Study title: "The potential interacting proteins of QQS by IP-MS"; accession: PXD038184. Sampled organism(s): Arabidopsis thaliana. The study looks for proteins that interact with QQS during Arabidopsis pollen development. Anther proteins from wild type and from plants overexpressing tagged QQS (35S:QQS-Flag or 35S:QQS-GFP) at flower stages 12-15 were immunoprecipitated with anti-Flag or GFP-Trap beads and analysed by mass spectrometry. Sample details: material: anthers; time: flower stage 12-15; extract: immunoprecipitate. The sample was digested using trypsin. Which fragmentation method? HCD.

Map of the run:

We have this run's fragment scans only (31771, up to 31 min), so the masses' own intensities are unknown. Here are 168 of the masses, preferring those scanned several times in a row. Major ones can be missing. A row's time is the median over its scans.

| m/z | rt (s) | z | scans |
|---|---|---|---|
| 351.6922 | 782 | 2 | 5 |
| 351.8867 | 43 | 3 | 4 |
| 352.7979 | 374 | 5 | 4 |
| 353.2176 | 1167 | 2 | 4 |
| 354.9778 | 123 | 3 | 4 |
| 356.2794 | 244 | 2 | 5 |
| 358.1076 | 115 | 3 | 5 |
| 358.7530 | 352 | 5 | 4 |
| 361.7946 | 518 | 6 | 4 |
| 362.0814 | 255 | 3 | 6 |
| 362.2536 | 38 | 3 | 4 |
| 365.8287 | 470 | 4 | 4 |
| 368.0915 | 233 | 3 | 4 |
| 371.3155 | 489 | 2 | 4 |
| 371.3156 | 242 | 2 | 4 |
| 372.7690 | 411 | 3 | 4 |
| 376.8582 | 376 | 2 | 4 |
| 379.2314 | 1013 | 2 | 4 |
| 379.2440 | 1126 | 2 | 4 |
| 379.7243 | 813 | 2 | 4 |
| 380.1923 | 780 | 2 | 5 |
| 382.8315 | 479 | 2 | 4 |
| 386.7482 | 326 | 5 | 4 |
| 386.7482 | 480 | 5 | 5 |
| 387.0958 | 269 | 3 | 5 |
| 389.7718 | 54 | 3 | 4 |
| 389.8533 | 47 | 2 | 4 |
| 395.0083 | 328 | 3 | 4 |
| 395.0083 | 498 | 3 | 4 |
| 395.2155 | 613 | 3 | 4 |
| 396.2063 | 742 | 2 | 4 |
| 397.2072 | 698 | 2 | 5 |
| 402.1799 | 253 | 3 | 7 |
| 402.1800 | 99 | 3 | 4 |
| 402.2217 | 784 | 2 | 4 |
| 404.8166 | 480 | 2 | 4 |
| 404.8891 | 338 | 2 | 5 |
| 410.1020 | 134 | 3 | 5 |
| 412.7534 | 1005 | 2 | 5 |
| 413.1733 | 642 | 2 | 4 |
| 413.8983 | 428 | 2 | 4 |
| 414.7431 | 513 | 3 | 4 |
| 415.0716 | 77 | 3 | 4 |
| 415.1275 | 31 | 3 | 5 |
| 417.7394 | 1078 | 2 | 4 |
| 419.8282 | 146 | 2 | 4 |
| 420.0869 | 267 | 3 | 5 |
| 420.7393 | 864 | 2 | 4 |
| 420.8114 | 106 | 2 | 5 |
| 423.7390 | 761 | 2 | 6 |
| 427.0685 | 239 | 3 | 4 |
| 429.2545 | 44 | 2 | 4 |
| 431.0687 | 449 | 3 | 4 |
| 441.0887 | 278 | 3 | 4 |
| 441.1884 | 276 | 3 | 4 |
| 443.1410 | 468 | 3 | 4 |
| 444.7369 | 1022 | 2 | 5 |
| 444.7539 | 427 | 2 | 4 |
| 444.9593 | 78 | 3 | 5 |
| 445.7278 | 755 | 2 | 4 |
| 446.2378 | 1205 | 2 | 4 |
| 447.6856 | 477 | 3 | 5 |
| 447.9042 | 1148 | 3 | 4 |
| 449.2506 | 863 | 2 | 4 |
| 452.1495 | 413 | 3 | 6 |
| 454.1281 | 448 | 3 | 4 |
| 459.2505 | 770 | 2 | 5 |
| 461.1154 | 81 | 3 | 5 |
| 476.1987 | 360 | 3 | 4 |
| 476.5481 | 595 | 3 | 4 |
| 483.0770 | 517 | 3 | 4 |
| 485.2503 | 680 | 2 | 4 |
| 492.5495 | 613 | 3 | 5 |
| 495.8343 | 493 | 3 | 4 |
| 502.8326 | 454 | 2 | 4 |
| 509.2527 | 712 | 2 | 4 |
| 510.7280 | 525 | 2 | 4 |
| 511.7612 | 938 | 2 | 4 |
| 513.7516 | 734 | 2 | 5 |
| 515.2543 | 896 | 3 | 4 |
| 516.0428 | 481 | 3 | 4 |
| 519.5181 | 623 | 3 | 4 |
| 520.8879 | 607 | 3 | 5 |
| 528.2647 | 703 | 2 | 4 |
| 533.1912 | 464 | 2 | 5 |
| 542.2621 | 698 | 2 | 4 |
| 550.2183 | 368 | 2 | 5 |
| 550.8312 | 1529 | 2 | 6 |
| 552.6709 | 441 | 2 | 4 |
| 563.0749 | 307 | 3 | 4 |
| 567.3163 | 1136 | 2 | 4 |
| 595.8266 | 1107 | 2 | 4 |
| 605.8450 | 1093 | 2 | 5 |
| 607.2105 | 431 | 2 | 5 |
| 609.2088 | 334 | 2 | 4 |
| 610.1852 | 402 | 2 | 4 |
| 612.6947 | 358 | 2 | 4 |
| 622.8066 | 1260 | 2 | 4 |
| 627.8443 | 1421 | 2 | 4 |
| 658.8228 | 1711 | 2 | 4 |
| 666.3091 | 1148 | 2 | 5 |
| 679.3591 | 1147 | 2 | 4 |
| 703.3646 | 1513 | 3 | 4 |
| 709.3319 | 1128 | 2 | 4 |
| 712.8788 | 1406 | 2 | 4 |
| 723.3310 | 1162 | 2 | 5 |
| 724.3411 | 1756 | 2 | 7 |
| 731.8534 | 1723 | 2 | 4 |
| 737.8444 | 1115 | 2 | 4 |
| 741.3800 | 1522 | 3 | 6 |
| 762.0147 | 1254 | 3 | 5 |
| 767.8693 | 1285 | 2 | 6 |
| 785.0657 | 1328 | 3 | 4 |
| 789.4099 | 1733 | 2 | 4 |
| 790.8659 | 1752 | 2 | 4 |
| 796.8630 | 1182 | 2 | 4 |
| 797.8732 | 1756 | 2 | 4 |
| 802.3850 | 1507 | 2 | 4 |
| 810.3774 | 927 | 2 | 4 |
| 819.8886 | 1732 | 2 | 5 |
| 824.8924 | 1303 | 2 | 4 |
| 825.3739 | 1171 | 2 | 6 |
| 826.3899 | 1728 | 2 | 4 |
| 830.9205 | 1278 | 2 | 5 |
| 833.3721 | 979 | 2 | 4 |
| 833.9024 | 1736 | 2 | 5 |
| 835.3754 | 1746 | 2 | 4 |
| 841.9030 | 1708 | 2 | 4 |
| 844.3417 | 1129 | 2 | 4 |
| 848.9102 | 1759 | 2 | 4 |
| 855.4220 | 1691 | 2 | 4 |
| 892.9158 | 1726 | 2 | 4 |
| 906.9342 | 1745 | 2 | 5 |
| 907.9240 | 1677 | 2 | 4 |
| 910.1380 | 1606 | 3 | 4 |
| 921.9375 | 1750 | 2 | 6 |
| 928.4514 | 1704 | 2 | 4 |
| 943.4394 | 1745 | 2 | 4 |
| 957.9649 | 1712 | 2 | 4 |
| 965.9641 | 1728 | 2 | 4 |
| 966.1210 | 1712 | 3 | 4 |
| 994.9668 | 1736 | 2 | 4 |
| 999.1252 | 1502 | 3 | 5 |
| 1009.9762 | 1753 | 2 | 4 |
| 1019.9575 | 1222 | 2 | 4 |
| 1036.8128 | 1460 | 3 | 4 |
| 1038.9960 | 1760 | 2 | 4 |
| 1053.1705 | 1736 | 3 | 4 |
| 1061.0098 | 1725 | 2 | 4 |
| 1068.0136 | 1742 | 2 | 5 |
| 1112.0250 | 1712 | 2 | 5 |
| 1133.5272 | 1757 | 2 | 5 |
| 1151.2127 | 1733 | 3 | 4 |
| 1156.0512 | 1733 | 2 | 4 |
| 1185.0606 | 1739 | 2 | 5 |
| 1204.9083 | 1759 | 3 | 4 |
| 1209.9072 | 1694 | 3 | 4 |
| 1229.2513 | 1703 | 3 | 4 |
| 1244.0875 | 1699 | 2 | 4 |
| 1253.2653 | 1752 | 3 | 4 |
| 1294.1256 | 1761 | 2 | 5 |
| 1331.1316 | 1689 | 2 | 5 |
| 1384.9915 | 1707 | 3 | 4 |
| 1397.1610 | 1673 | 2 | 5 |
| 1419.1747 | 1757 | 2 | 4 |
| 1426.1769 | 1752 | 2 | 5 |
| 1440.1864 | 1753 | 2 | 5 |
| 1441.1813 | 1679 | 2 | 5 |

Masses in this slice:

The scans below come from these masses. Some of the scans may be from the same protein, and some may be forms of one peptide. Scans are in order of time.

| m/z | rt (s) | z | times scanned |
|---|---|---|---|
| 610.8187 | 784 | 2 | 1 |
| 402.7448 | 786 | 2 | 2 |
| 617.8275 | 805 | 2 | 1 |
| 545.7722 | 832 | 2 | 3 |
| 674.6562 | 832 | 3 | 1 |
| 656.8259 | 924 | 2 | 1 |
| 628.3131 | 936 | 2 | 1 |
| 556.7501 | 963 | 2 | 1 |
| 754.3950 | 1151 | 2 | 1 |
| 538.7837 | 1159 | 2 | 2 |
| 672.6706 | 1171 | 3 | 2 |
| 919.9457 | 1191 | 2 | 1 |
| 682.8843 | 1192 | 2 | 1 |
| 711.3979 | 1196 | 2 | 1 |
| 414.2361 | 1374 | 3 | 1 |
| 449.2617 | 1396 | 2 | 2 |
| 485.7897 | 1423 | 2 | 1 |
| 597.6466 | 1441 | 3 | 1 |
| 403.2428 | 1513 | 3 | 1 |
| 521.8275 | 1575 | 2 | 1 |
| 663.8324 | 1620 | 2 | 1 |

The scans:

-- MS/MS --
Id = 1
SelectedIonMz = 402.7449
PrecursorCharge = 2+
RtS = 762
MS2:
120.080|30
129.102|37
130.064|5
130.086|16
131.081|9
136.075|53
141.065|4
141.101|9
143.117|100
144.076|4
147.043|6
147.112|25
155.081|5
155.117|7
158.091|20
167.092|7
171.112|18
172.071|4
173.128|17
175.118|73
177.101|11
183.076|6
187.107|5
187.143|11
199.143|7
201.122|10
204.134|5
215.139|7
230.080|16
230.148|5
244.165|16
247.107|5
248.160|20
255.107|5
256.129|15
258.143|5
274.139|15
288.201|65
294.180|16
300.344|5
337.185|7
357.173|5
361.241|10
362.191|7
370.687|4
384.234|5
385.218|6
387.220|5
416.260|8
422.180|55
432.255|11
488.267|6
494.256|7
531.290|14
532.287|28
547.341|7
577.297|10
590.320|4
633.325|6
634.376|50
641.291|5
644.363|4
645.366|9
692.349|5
Peptide candidates:
1) AVSSVITK (confidence 0.90)
Protein: Cytosolic enolase 3 (ENO3, Q9ZW34)
Interpreted peaks: y1-H2O (129.102), y1-NH3 (130.086), a2 (143.117), y1 (147.112), b2 (171.112), a3 (230.148), y2 (248.160), internal VSS-H2O (256.129), b3 (258.143), internal VSS (274.139), y3 (361.241), internal SSVI (387.220), y5 (547.341), y6 (634.376)

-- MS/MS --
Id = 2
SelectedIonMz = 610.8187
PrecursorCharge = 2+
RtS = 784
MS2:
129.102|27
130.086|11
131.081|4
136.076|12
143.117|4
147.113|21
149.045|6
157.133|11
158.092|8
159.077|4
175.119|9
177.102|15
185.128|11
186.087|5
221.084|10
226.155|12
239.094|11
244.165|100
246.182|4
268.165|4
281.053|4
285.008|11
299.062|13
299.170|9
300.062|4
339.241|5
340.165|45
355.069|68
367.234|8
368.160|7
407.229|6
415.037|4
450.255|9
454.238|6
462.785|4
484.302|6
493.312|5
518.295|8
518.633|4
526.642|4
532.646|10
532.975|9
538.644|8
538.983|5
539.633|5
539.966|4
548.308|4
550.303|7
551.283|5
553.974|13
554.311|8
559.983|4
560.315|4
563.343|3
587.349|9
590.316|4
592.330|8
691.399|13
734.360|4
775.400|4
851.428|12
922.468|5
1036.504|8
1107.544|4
Peptide candidates:
1) LANAC[Carbamidomethyl]GAITTTK (confidence 0.70)
2) IANAC[Carbamidomethyl]GAITTTK (confidence 0.25)
I/L variants: identical fragment masses.
Protein: Probable fructokinase-4 (At3g59480, Q9M1B9) (or a close relative)
Interpreted peaks for the first candidate: y1-H2O (129.102), y1-NH3 (130.086), y1 (147.113), a2 (157.133), b2 (185.128), b3 (299.170), y4 (450.255), y5 (563.343), y7 (691.399), y8 (851.428), y9 (922.468), y10 (1036.504), y11 (1107.544)

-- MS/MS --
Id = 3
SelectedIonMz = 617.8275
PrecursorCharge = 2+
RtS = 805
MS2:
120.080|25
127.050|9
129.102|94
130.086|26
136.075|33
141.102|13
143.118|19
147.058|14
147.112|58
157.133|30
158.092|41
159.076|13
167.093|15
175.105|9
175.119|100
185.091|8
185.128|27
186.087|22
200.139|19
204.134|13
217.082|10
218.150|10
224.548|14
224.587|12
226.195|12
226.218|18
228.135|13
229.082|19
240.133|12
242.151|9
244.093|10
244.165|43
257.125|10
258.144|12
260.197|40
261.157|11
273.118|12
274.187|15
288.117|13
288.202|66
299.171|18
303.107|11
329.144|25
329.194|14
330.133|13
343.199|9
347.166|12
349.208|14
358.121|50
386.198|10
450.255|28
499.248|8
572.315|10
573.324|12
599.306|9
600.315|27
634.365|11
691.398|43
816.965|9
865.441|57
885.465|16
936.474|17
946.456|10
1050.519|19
Peptide candidates:
1) LANAC[Propionamide]GAITTTK (confidence 0.75)
2) IANAC[Propionamide]GAITTTK (confidence 0.10)
I/L variants: identical fragment masses.
Protein: Probable fructokinase-4 (At3g59480, Q9M1B9) (or a close relative)
Interpreted peaks for the first candidate: y1-H2O (129.102), y1-NH3 (130.086), y1 (147.112), a2 (157.133), b2 (185.128), internal GAI (242.151), internal ANA (257.125), b3 (299.171), internal GAIT (343.199), y3 (349.208), y4 (450.255), y6 (634.365), y7 (691.398), y8 (865.441), y9 (936.474), y10 (1050.519)

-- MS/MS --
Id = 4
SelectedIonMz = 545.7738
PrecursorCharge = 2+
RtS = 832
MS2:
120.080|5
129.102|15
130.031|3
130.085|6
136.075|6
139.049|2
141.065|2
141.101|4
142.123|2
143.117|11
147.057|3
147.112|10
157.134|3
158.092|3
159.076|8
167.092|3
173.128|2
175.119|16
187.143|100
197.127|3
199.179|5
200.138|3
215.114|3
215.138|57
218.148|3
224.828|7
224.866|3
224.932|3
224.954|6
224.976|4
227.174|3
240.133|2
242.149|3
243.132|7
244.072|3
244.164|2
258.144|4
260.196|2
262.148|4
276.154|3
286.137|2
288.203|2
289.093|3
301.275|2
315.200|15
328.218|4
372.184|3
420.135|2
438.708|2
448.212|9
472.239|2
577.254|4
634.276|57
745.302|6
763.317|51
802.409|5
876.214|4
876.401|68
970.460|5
Peptide candidates:
1) TLLEGEE[Carbamidomethyl]SR (confidence 0.75)
2) other (confidence 0.25)
Protein: Keratin, type II cytoskeletal 1 (KRT1, P04264, Homo sapiens) (or a close relative), a common contaminant, if the peptide is right
Interpreted peaks: y1-NH3 (158.092), y1 (175.119), a2 (187.143), b2-H2O (197.127), internal LL-CO (199.179), b2 (215.138), internal LL (227.174), internal LE (243.132), y2 (262.148), b3 (328.218), y7 2+ (438.708), y3 (448.212), y4 (577.254), y5 (634.276), y6-H2O (745.302), y6 (763.317), y7 (876.401)

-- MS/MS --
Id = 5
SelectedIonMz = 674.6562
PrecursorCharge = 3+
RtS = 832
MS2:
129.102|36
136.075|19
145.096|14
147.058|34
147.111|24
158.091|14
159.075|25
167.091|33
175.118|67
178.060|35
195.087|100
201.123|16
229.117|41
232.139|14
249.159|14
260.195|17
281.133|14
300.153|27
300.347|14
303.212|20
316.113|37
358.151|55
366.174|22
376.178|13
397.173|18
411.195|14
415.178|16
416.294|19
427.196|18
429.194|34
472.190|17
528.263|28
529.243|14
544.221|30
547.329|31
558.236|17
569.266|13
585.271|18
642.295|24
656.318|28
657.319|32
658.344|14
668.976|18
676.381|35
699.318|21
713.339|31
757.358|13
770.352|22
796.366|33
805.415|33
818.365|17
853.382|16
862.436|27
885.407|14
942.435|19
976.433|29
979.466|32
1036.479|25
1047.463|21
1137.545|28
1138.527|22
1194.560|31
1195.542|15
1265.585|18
Peptide candidates:
1) GHYLNATAGRC[Carbamidomethyl]EEM[Oxidation]IKR (confidence 0.75)
2) other (confidence 0.25)
Interpreted peaks: Imm-Y (136.075), y1-NH3 (158.091), a2 (167.091), y1 (175.118), b2 (195.087), y2 (303.212), b3 (358.151), y3 (416.294), y8 2+ (569.266), b5 (585.271), b6 (656.318), prec-NH3 3+ (668.976), b7 (757.358), b9 (885.407), y8 (1137.545), y9 (1194.560), y10 (1265.585)

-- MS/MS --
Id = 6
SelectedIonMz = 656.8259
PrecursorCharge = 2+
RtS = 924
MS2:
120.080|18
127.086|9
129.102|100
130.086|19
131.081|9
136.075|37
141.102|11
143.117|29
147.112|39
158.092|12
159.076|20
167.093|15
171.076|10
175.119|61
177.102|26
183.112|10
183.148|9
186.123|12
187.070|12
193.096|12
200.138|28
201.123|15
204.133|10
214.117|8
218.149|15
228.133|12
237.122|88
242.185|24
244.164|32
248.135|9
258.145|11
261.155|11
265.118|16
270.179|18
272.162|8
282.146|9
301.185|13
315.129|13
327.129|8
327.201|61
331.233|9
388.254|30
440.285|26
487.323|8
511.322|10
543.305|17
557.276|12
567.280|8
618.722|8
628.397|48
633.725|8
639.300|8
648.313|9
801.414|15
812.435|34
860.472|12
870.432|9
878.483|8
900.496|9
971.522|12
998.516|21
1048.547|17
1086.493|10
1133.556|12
Peptide candidates:
1) DAQWGVVTSH[Carbamidomethyl]R (confidence 0.65)
2) other (confidence 0.35)
Protein: Cytosolic enolase 3 (ENO3, Q9ZW34), if the peptide is right
Interpreted peaks: y1-NH3 (158.092), a2 (159.076), y1 (175.119), b2 (187.070), b3 (315.129), y4 (557.276), prec-NH3 2+ (648.313), y7 (812.435), y8 (998.516)

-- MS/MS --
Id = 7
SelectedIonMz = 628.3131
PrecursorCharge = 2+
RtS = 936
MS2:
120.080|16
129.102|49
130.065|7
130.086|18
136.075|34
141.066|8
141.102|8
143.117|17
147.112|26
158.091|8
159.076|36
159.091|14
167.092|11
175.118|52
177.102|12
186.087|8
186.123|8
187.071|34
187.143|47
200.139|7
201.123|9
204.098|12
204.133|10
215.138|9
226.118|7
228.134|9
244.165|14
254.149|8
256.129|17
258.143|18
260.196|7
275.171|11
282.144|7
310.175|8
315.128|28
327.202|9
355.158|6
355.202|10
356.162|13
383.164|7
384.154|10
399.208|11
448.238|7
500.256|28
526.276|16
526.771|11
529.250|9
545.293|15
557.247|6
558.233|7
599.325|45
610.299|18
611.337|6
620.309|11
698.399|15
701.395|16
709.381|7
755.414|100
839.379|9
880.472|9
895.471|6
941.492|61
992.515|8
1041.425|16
Peptide candidates:
1) DAQWGVVTSHR (confidence 0.99)
Protein: Cytosolic enolase 3 (ENO3, Q9ZW34)
Interpreted peaks: y1-NH3 (158.091), a2 (159.076), Imm-W (159.091), y1 (175.118), b2 (187.071), internal VT (201.123), b3 (315.128), y3 (399.208), y4 (500.256), y9-H2O 2+ (526.276), y9-NH3 2+ (526.771), b5 (558.233), y5 (599.325), y6 (698.399), y7 (755.414), y8 (941.492)

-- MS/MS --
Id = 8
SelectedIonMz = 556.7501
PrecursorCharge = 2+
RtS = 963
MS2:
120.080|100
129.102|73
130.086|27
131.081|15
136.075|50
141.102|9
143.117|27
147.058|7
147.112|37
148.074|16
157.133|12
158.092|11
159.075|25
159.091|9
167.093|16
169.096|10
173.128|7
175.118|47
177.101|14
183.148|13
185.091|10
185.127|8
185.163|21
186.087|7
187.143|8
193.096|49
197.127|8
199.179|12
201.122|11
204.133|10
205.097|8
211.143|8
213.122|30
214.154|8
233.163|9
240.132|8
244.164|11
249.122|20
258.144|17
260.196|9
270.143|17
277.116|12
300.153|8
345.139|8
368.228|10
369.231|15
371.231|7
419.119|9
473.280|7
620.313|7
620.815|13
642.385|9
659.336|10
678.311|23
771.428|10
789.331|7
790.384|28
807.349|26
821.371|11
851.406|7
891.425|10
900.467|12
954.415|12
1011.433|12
Peptide candidates:
1) TGFEC[Propionamide]DELK (confidence 0.70)
2) other (confidence 0.30)
Protein: Probable bifunctional methylthioribulose-1-phosphate dehydratase/enolase-phosphatase E1 (At5g53850, Q9FN41), if the peptide is right
Interpreted peaks: Imm-F (120.080), y1-H2O (129.102), y1-NH3 (130.086), a2 (131.081), y1 (147.112), b2 (159.075), y2 (260.196), y3-H2O (371.231), internal EC[Propionamide]D (419.119), y5 (678.311), y6-H2O (789.331), y6 (807.349), y7 (954.415), y8 (1011.433)

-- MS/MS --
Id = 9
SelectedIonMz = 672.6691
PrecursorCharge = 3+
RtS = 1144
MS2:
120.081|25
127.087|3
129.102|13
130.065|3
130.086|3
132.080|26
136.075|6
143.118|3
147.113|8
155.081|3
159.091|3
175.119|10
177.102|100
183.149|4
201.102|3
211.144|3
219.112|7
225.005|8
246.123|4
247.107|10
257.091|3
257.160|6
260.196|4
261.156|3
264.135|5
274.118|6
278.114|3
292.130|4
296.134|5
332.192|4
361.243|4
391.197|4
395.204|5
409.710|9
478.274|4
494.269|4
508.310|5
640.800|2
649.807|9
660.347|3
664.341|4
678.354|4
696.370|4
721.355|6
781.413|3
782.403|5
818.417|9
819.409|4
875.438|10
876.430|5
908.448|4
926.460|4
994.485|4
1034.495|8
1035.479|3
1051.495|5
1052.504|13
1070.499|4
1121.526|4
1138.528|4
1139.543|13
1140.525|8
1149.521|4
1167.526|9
Peptide candidates:
1) [Carbamidomethyl]-THVVTTPGSGFGPGGEGFVR (confidence 0.40)
2) TH[Carbamidomethyl]VVTTPGSGFGPGGEGFVR (confidence 0.35)
3) other (confidence 0.25)
The doubt is over which residue is modified.
Protein: LL-diaminopimelate aminotransferase, chloroplastic (DAP, Q93ZN9), if the peptide is right
Interpreted peaks for the first candidate: Imm-F (120.081), y1 (175.119), y2-NH3 (257.160), internal SGF-H2O (274.118), internal SGF (292.130), b2 (296.134), b3 (395.204), y8 2+ (409.710), y4 (478.274), b4 (494.269), y6 (664.341), b6-H2O (678.354), b6 (696.370), y7 (721.355), y8 (818.417), y9 (875.438), b10 (994.485), y12-NH3 (1149.521)

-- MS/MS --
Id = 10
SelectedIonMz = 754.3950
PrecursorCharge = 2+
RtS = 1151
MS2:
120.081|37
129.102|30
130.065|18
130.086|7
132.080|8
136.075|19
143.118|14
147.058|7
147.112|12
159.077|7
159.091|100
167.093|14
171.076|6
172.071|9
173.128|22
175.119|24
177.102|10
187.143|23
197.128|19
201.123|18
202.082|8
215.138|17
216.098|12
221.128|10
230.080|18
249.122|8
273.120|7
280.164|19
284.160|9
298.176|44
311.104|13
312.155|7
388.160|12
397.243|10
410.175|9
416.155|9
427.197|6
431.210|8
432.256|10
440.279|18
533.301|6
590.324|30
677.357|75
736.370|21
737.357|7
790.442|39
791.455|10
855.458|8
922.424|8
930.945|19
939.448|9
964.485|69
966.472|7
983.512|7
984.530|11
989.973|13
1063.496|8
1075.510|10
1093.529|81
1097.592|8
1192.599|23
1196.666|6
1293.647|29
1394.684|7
Peptide candidates:
1) ITTVEC[Propionamide]LSGTGSLR (confidence 0.90)
Protein: Aspartate aminotransferase 3, chloroplastic (ASP3, P46644)
Interpreted peaks: internal GT (159.077), internal TV-CO (173.128), y1 (175.119), a2 (187.143), b2-H2O (197.128), internal TV (201.123), b2 (215.138), internal GTG (216.098), b3-H2O (298.176), b4-H2O (397.243), internal TTVE (431.210), y4 (432.256), y5 (533.301), y6 (590.324), y7 (677.357), y8 (790.442), y9 (964.485), y10-H2O (1075.510), y10 (1093.529), y11 (1192.599), y12 (1293.647), y13 (1394.684)

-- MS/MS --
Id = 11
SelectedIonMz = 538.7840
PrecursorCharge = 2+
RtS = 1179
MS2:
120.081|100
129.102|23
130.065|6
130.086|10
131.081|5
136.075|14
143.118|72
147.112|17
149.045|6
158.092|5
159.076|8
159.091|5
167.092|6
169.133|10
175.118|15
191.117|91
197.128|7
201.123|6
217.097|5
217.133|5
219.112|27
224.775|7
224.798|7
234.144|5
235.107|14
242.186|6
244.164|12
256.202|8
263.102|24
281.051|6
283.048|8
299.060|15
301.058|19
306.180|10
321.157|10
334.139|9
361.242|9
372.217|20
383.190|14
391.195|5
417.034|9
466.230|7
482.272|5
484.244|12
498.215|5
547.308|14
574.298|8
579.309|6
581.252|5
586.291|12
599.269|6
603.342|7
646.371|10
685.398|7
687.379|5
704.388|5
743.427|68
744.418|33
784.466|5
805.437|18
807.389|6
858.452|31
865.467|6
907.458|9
Peptide candidates:
1) AFDPVE[Carbamidomethyl]TIK (confidence 0.90)
Protein: Beta carbonic anhydrase 1, chloroplastic (BCA1, P27140)
Interpreted peaks: Imm-F (120.081), y1-H2O (129.102), y1-NH3 (130.086), y1 (147.112), internal PV-CO (169.133), a2 (191.117), internal PV (197.128), b2 (219.112), internal FD-CO (235.107), y2-H2O (242.186), internal FD (263.102), b3 (334.139), y3 (361.242), y6 2+ (372.217), internal PVE[Carbamidomethyl] (383.190), internal DPVE[Carbamidomethyl] (498.215), y4 (547.308), y5 (646.371), y6 (743.427), y7 (858.452)

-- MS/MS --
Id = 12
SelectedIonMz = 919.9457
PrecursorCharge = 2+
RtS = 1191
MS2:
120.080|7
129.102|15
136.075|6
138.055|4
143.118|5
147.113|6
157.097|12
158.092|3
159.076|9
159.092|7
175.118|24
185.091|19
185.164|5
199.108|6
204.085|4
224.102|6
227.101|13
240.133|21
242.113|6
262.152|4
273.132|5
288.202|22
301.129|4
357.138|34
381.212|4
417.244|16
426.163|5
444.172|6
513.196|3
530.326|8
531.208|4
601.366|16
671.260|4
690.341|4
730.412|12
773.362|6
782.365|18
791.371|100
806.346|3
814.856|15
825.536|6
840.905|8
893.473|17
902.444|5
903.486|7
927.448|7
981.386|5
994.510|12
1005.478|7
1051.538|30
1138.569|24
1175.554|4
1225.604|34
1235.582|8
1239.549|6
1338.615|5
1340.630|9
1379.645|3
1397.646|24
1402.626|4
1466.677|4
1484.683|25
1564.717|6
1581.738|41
Peptide candidates:
1) ASVPSGDSSGTYEAIELR (confidence 0.99)
Protein: Cytosolic enolase 3 (ENO3, Q9ZW34)
Interpreted peaks: Imm-Y (136.075), internal PS-CO (157.097), y1-NH3 (158.092), b2 (159.076), y1 (175.118), internal PS (185.091), internal PSG-H2O (224.102), b3-H2O (240.133), internal PSG (242.113), y2 (288.202), internal PSGD (357.138), y3 (417.244), internal PSGDS (444.172), y4 (530.326), y5 (601.366), y6 (730.412), y15-H2O 2+ (782.365), y15 2+ (791.371), y16 2+ (840.905), y7 (893.473), y8 (994.510), y9 (1051.538), y10 (1138.569), y11 (1225.604), y12 (1340.630), y13-H2O (1379.645), y13 (1397.646), y14-H2O (1466.677), y14 (1484.683), y15-NH3 (1564.717), y15 (1581.738)

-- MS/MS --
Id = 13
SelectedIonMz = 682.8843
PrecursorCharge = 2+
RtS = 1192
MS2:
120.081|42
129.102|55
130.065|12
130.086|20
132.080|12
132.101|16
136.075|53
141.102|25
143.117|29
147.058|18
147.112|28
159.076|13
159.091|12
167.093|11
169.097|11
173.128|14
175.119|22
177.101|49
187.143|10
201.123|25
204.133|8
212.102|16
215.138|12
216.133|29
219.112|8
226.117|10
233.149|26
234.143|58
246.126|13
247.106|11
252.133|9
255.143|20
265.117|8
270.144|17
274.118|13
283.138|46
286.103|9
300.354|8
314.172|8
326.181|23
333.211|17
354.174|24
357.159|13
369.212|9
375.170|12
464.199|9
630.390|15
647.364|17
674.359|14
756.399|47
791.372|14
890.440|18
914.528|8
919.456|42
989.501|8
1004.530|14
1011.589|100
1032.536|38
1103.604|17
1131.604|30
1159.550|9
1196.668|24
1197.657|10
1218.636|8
Peptide candidates:
1) APGGAPANVAIAISR (confidence 0.99)
Protein: Probable fructokinase-4 (At3g59480, Q9M1B9)
Interpreted peaks: a2 (141.102), b2 (169.097), y1 (175.119), internal PGG (212.102), b3 (226.117), a4 (255.143), b4 (283.138), a5 (326.181), b5 (354.174), y6 (630.390), y14 2+ (647.364), y10 (1011.589), y13 (1196.668)

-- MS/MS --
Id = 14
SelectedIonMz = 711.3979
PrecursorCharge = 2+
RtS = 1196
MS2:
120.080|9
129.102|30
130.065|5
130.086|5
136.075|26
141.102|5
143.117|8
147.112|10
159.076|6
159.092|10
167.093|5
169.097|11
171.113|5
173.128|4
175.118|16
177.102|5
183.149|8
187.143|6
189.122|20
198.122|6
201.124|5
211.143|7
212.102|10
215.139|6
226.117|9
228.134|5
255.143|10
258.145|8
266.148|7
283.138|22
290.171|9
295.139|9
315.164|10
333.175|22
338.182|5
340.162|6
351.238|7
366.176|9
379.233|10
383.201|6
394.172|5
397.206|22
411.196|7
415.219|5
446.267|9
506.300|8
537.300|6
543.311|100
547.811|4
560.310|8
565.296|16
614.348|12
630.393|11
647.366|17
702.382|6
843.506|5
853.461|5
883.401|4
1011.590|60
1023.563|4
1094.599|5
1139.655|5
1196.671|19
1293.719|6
Against scan 13, this peptide measures about 57.03 Da heavier. Recurring here: scan 13's y1, y6, y10, y13 and y14 2+. Shifted by that mass: scan 13's b2 to 226.117, b3 to 283.138, b4 to 340.162, b5 to 411.196.
Peptide candidates:
1) [Carbamidomethyl]-APGGAPANVAIAISR (confidence 0.85)
2) other (confidence 0.15)
Protein: Probable fructokinase-4 (At3g59480, Q9M1B9)
Interpreted peaks: y1 (175.118), a2 (198.122), internal PGG (212.102), b2 (226.117), a3 (255.143), b3 (283.138), b4 (340.162), a5 (383.201), b5 (411.196), y4 (446.267), y10 2+ (506.300), y6 (630.393), y14 2+ (647.366), prec-H2O 2+ (702.382), y8 (843.506), y10 (1011.590), y12 (1139.655), y13 (1196.671), y14 (1293.719)

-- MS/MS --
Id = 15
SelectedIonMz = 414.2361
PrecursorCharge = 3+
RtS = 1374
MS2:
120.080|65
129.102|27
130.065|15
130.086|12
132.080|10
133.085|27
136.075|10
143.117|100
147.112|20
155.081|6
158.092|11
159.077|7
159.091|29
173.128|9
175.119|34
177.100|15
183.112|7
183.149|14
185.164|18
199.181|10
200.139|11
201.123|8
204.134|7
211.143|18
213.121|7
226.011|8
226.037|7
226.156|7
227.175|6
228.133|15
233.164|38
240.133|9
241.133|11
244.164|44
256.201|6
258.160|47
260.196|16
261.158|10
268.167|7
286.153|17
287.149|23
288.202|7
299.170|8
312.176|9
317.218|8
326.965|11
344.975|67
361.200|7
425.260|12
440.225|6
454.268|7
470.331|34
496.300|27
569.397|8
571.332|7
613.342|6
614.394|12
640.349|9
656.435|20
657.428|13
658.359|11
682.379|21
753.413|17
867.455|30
Peptide candidates:
1) IFINAWAIHR (confidence 0.99)
Protein: Cytochrome P450 (C24_LOCUS24512, A0A5S9YBK7)
Interpreted peaks: Imm-F (120.080), y1-NH3 (158.092), Imm-W (159.091), y1 (175.119), a2 (233.164), b2 (261.158), internal INA (299.170), y2 (312.176), y3 (425.260), y4 (496.300), y5 (682.379), y6 (753.413), y7 (867.455)

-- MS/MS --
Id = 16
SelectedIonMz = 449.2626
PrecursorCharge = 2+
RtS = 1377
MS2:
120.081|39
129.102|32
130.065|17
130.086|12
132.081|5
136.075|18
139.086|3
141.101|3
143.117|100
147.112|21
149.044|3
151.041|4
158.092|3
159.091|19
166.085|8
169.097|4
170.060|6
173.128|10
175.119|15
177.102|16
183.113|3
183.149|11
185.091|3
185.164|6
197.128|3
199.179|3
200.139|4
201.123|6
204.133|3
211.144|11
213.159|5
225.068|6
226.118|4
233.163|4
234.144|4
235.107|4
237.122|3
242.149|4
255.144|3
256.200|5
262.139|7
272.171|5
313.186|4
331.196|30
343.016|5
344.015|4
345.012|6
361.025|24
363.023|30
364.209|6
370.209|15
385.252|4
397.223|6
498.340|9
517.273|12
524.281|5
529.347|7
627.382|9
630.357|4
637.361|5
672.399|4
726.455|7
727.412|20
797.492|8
Peptide candidates:
1) [Carbamidomethyl]-LPLWPSK (confidence 0.90)
Protein: Probable fructokinase-4 (At3g59480, Q9M1B9)
Interpreted peaks: y1-H2O (129.102), y1-NH3 (130.086), a1 (143.117), y1 (147.112), Imm-W (159.091), y2 (234.144), y3-H2O (313.186), y3 (331.196), y6 2+ (364.209), internal PLW (397.223), y4 (517.273), y5 (630.357), y6 (727.412)

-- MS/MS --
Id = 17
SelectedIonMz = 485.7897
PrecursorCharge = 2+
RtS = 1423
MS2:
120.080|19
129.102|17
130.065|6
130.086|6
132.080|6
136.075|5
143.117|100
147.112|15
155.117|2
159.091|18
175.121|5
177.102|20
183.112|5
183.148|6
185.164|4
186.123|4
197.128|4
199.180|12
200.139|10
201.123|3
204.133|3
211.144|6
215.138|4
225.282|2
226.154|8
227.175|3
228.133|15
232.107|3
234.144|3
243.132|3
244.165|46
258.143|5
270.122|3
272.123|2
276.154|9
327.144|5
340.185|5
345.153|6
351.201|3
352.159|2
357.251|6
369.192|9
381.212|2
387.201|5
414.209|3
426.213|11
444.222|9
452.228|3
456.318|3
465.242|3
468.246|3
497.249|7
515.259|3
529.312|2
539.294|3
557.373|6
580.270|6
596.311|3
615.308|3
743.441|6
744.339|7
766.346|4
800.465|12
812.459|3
Peptide candidates:
1) [Carbamidomethyl]-LGWTVIPK (confidence 0.90)
Protein: LL-diaminopimelate aminotransferase, chloroplastic (DAP, Q93ZN9)
Interpreted peaks: y1-H2O (129.102), y1-NH3 (130.086), a1 (143.117), y1 (147.112), Imm-W (159.091), internal TV-H2O (183.112), internal IP-CO (183.148), a2 (200.139), internal TV (201.123), internal IP (211.144), y2-H2O (226.154), b2 (228.133), y2 (244.165), internal GWT-H2O (327.144), internal GWT (345.153), y3 (357.251), internal WTV-H2O (369.192), internal WTV (387.201), b3 (414.209), internal GWTV (444.222), y4 (456.318), b4-H2O (497.249), b4 (515.259), b5-H2O (596.311), y6 (743.441), y7 (800.465)

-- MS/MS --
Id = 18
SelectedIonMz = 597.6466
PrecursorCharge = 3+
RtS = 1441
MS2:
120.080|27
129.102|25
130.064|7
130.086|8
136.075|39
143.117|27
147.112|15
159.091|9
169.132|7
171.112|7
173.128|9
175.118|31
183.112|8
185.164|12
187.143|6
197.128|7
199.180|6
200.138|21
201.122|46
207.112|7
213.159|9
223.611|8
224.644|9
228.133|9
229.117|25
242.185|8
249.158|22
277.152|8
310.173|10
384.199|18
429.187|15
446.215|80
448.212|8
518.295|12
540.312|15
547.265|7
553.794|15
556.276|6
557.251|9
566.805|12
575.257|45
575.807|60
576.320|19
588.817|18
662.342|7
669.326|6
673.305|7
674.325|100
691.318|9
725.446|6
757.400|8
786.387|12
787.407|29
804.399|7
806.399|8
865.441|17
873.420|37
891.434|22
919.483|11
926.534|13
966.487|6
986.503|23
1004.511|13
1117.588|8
Peptide candidates:
1) VFHYGSISLIVEPC[Propionamide]R (confidence 0.75)
2) other (confidence 0.25)
Protein: Probable fructokinase-4 (At3g59480, Q9M1B9) (or a close relative), if the peptide is right
Interpreted peaks: Imm-F (120.080), Imm-Y (136.075), internal SI-CO (173.128), y1 (175.118), internal SI-H2O (183.112), internal IV-CO (185.164), internal SI (201.122), internal IV (213.159), y3 2+ (223.611), internal VE (229.117), b3 (384.199), y3-NH3 (429.187), y3 (446.215), b4 (547.265), y4-H2O (557.251), y4 (575.257), b6-H2O (673.305), y5 (674.325), b6 (691.318), b7-H2O (786.387), y6 (787.407), b7 (804.399), b8-H2O (873.420), b8 (891.434), b9-H2O (986.503), b9 (1004.511), b10 (1117.588)

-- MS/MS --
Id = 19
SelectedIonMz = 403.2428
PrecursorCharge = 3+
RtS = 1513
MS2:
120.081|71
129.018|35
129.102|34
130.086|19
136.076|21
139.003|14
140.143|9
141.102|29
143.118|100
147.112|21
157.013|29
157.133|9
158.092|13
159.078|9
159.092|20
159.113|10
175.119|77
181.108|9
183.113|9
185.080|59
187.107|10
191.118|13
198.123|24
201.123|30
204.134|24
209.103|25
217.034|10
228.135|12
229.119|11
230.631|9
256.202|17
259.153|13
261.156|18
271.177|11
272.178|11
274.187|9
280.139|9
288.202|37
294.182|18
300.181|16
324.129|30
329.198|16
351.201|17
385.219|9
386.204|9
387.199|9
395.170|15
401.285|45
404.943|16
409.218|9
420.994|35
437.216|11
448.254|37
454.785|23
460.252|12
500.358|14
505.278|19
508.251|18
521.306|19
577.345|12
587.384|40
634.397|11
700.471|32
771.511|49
Peptide candidates:
1) LDAHALSVLLR (confidence 0.99)
Protein: Probable acyl-activating enzyme 9 (AEE9, Q9LPK6) (or a close relative)
Interpreted peaks: y1-NH3 (158.092), y1 (175.119), a2 (201.123), b2 (229.119), y2-NH3 (271.177), internal AHA (280.139), y2 (288.202), internal DAH (324.129), internal DAHA (395.170), y3 (401.285), a4 (409.218), b4 (437.216), y8 2+ (454.785), y4 (500.358), b5 (508.251), y5 (587.384), y6 (700.471), y7 (771.511)

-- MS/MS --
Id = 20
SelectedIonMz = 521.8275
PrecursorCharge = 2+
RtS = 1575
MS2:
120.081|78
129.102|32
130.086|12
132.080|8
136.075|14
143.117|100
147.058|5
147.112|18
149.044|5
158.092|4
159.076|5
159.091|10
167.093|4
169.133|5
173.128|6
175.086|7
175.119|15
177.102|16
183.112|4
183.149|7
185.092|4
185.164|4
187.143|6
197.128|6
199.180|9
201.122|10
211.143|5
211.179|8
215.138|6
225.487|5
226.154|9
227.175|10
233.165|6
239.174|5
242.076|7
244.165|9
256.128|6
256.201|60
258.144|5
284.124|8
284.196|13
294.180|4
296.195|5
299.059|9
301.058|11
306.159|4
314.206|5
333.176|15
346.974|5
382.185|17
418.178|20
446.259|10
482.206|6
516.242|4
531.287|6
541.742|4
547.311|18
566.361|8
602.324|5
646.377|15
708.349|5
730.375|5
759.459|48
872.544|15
Peptide candidates:
1) [Carbamidomethyl]-LLLVTLGEK (confidence 0.85)
2) other (confidence 0.15)
Protein: Probable fructokinase-4 (At3g59480, Q9M1B9) (or a close relative)
Interpreted peaks: y1-H2O (129.102), y1-NH3 (130.086), a1 (143.117), y1 (147.112), internal VT-CO (173.128), internal VT-H2O (183.112), internal TL-CO (187.143), internal TL-H2O (197.128), internal LL-CO (199.180), internal VT (201.122), internal TL (215.138), internal LL (227.175), a2 (256.201), y2-H2O (258.144), b2 (284.196), internal LVT-H2O (296.195), internal LVT (314.206), y3 (333.176), y4 (446.259), y5 (547.311), y6 (646.377), y7 (759.459), y8 (872.544)

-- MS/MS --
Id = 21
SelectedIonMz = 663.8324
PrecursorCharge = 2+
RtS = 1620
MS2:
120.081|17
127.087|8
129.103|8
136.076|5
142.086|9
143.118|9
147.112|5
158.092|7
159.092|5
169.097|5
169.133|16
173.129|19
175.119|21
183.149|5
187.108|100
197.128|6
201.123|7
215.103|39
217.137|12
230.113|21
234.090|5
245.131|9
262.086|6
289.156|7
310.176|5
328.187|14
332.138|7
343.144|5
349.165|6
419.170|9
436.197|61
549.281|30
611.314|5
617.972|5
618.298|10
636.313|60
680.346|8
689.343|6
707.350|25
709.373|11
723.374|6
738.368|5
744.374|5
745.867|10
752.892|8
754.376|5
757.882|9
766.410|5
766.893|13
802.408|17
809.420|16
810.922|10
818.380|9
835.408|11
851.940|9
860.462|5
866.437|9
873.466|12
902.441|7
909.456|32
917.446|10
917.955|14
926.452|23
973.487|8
Peptide candidates:
1) [Formyl]-FLTQAVEEAYK (confidence 0.35)
2) other (confidence 0.65)
Protein: Guanosine deaminase (GSDA, Q94BU8), if the peptide is right
Interpreted peaks: Imm-F (120.081), y1-H2O (129.103), Imm-Y (136.076), y1 (147.112), b2 (289.156), y2 (310.176), y6 (738.368), y7 (809.420)

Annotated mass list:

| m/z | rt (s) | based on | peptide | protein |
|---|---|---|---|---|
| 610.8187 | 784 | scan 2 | LANAC[Carbamidomethyl]GAITTTK (I or L uncertain) | At3g59480 (or a close relative) |
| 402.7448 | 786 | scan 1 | AVSSVITK | ENO3 |
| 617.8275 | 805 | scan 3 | LANAC[Propionamide]GAITTTK (I or L uncertain) | At3g59480 (or a close relative) |
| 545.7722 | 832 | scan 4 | TLLEGEE[Carbamidomethyl]SR (uncertain) | KRT1 of Homo sapiens (or a close relative), a contaminant, if the peptide is right |
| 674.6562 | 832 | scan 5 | GHYLNATAGRC[Carbamidomethyl]EEM[Oxidation]IKR (uncertain) | - |
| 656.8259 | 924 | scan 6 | DAQWGVVTSH[Carbamidomethyl]R (uncertain) | ENO3, if the peptide is right |
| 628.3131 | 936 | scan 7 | DAQWGVVTSHR | ENO3 |
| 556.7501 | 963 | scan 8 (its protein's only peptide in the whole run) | TGFEC[Propionamide]DELK (uncertain) | At5g53850, if the peptide is right (rests on one peptide) |
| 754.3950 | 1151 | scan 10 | ITTVEC[Propionamide]LSGTGSLR | ASP3 |
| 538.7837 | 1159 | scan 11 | AFDPVE[Carbamidomethyl]TIK | BCA1 |
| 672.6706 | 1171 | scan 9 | [Carbamidomethyl]-THVVTTPGSGFGPGGEGFVR (only a guess) | DAP, if the peptide is right |
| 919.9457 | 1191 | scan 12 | ASVPSGDSSGTYEAIELR | ENO3 |
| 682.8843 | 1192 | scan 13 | APGGAPANVAIAISR | At3g59480 |
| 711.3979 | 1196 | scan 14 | [Carbamidomethyl]-APGGAPANVAIAISR | At3g59480 |
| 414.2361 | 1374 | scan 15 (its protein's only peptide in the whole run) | IFINAWAIHR | Cytochrome P450 (A0A5S9YBK7) (rests on one peptide) |
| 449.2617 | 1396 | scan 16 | [Carbamidomethyl]-LPLWPSK | At3g59480 |
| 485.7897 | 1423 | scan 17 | [Carbamidomethyl]-LGWTVIPK | DAP |
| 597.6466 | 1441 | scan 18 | VFHYGSISLIVEPC[Propionamide]R (uncertain) | At3g59480 (or a close relative), if the peptide is right |
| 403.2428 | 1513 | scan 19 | LDAHALSVLLR | AEE9 (or a close relative) |
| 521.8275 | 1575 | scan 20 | [Carbamidomethyl]-LLLVTLGEK | At3g59480 (or a close relative) |
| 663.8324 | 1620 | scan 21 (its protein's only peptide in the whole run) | [Formyl]-FLTQAVEEAYK (only a guess) | GSDA, if the peptide is right (rests on one peptide) |

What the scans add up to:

- Scans 1, 7 and 12: 3 peptides of Cytosolic enolase 3 (ENO3, Q9ZW34). These scans cover residues 42-49, 77-94 and 405-415 of its 475 residues. Scan 6 may belong here too.
- Scans 2, 3, 13, 14, 16 and 20: 4 peptides of Probable fructokinase-4 (At3g59480, Q9M1B9). These scans cover residues 39-53, 176-182, 230-238 and 295-306 of its 326 residues. 2 of the peptides could also come from a close relative. Scan 18 may belong here too.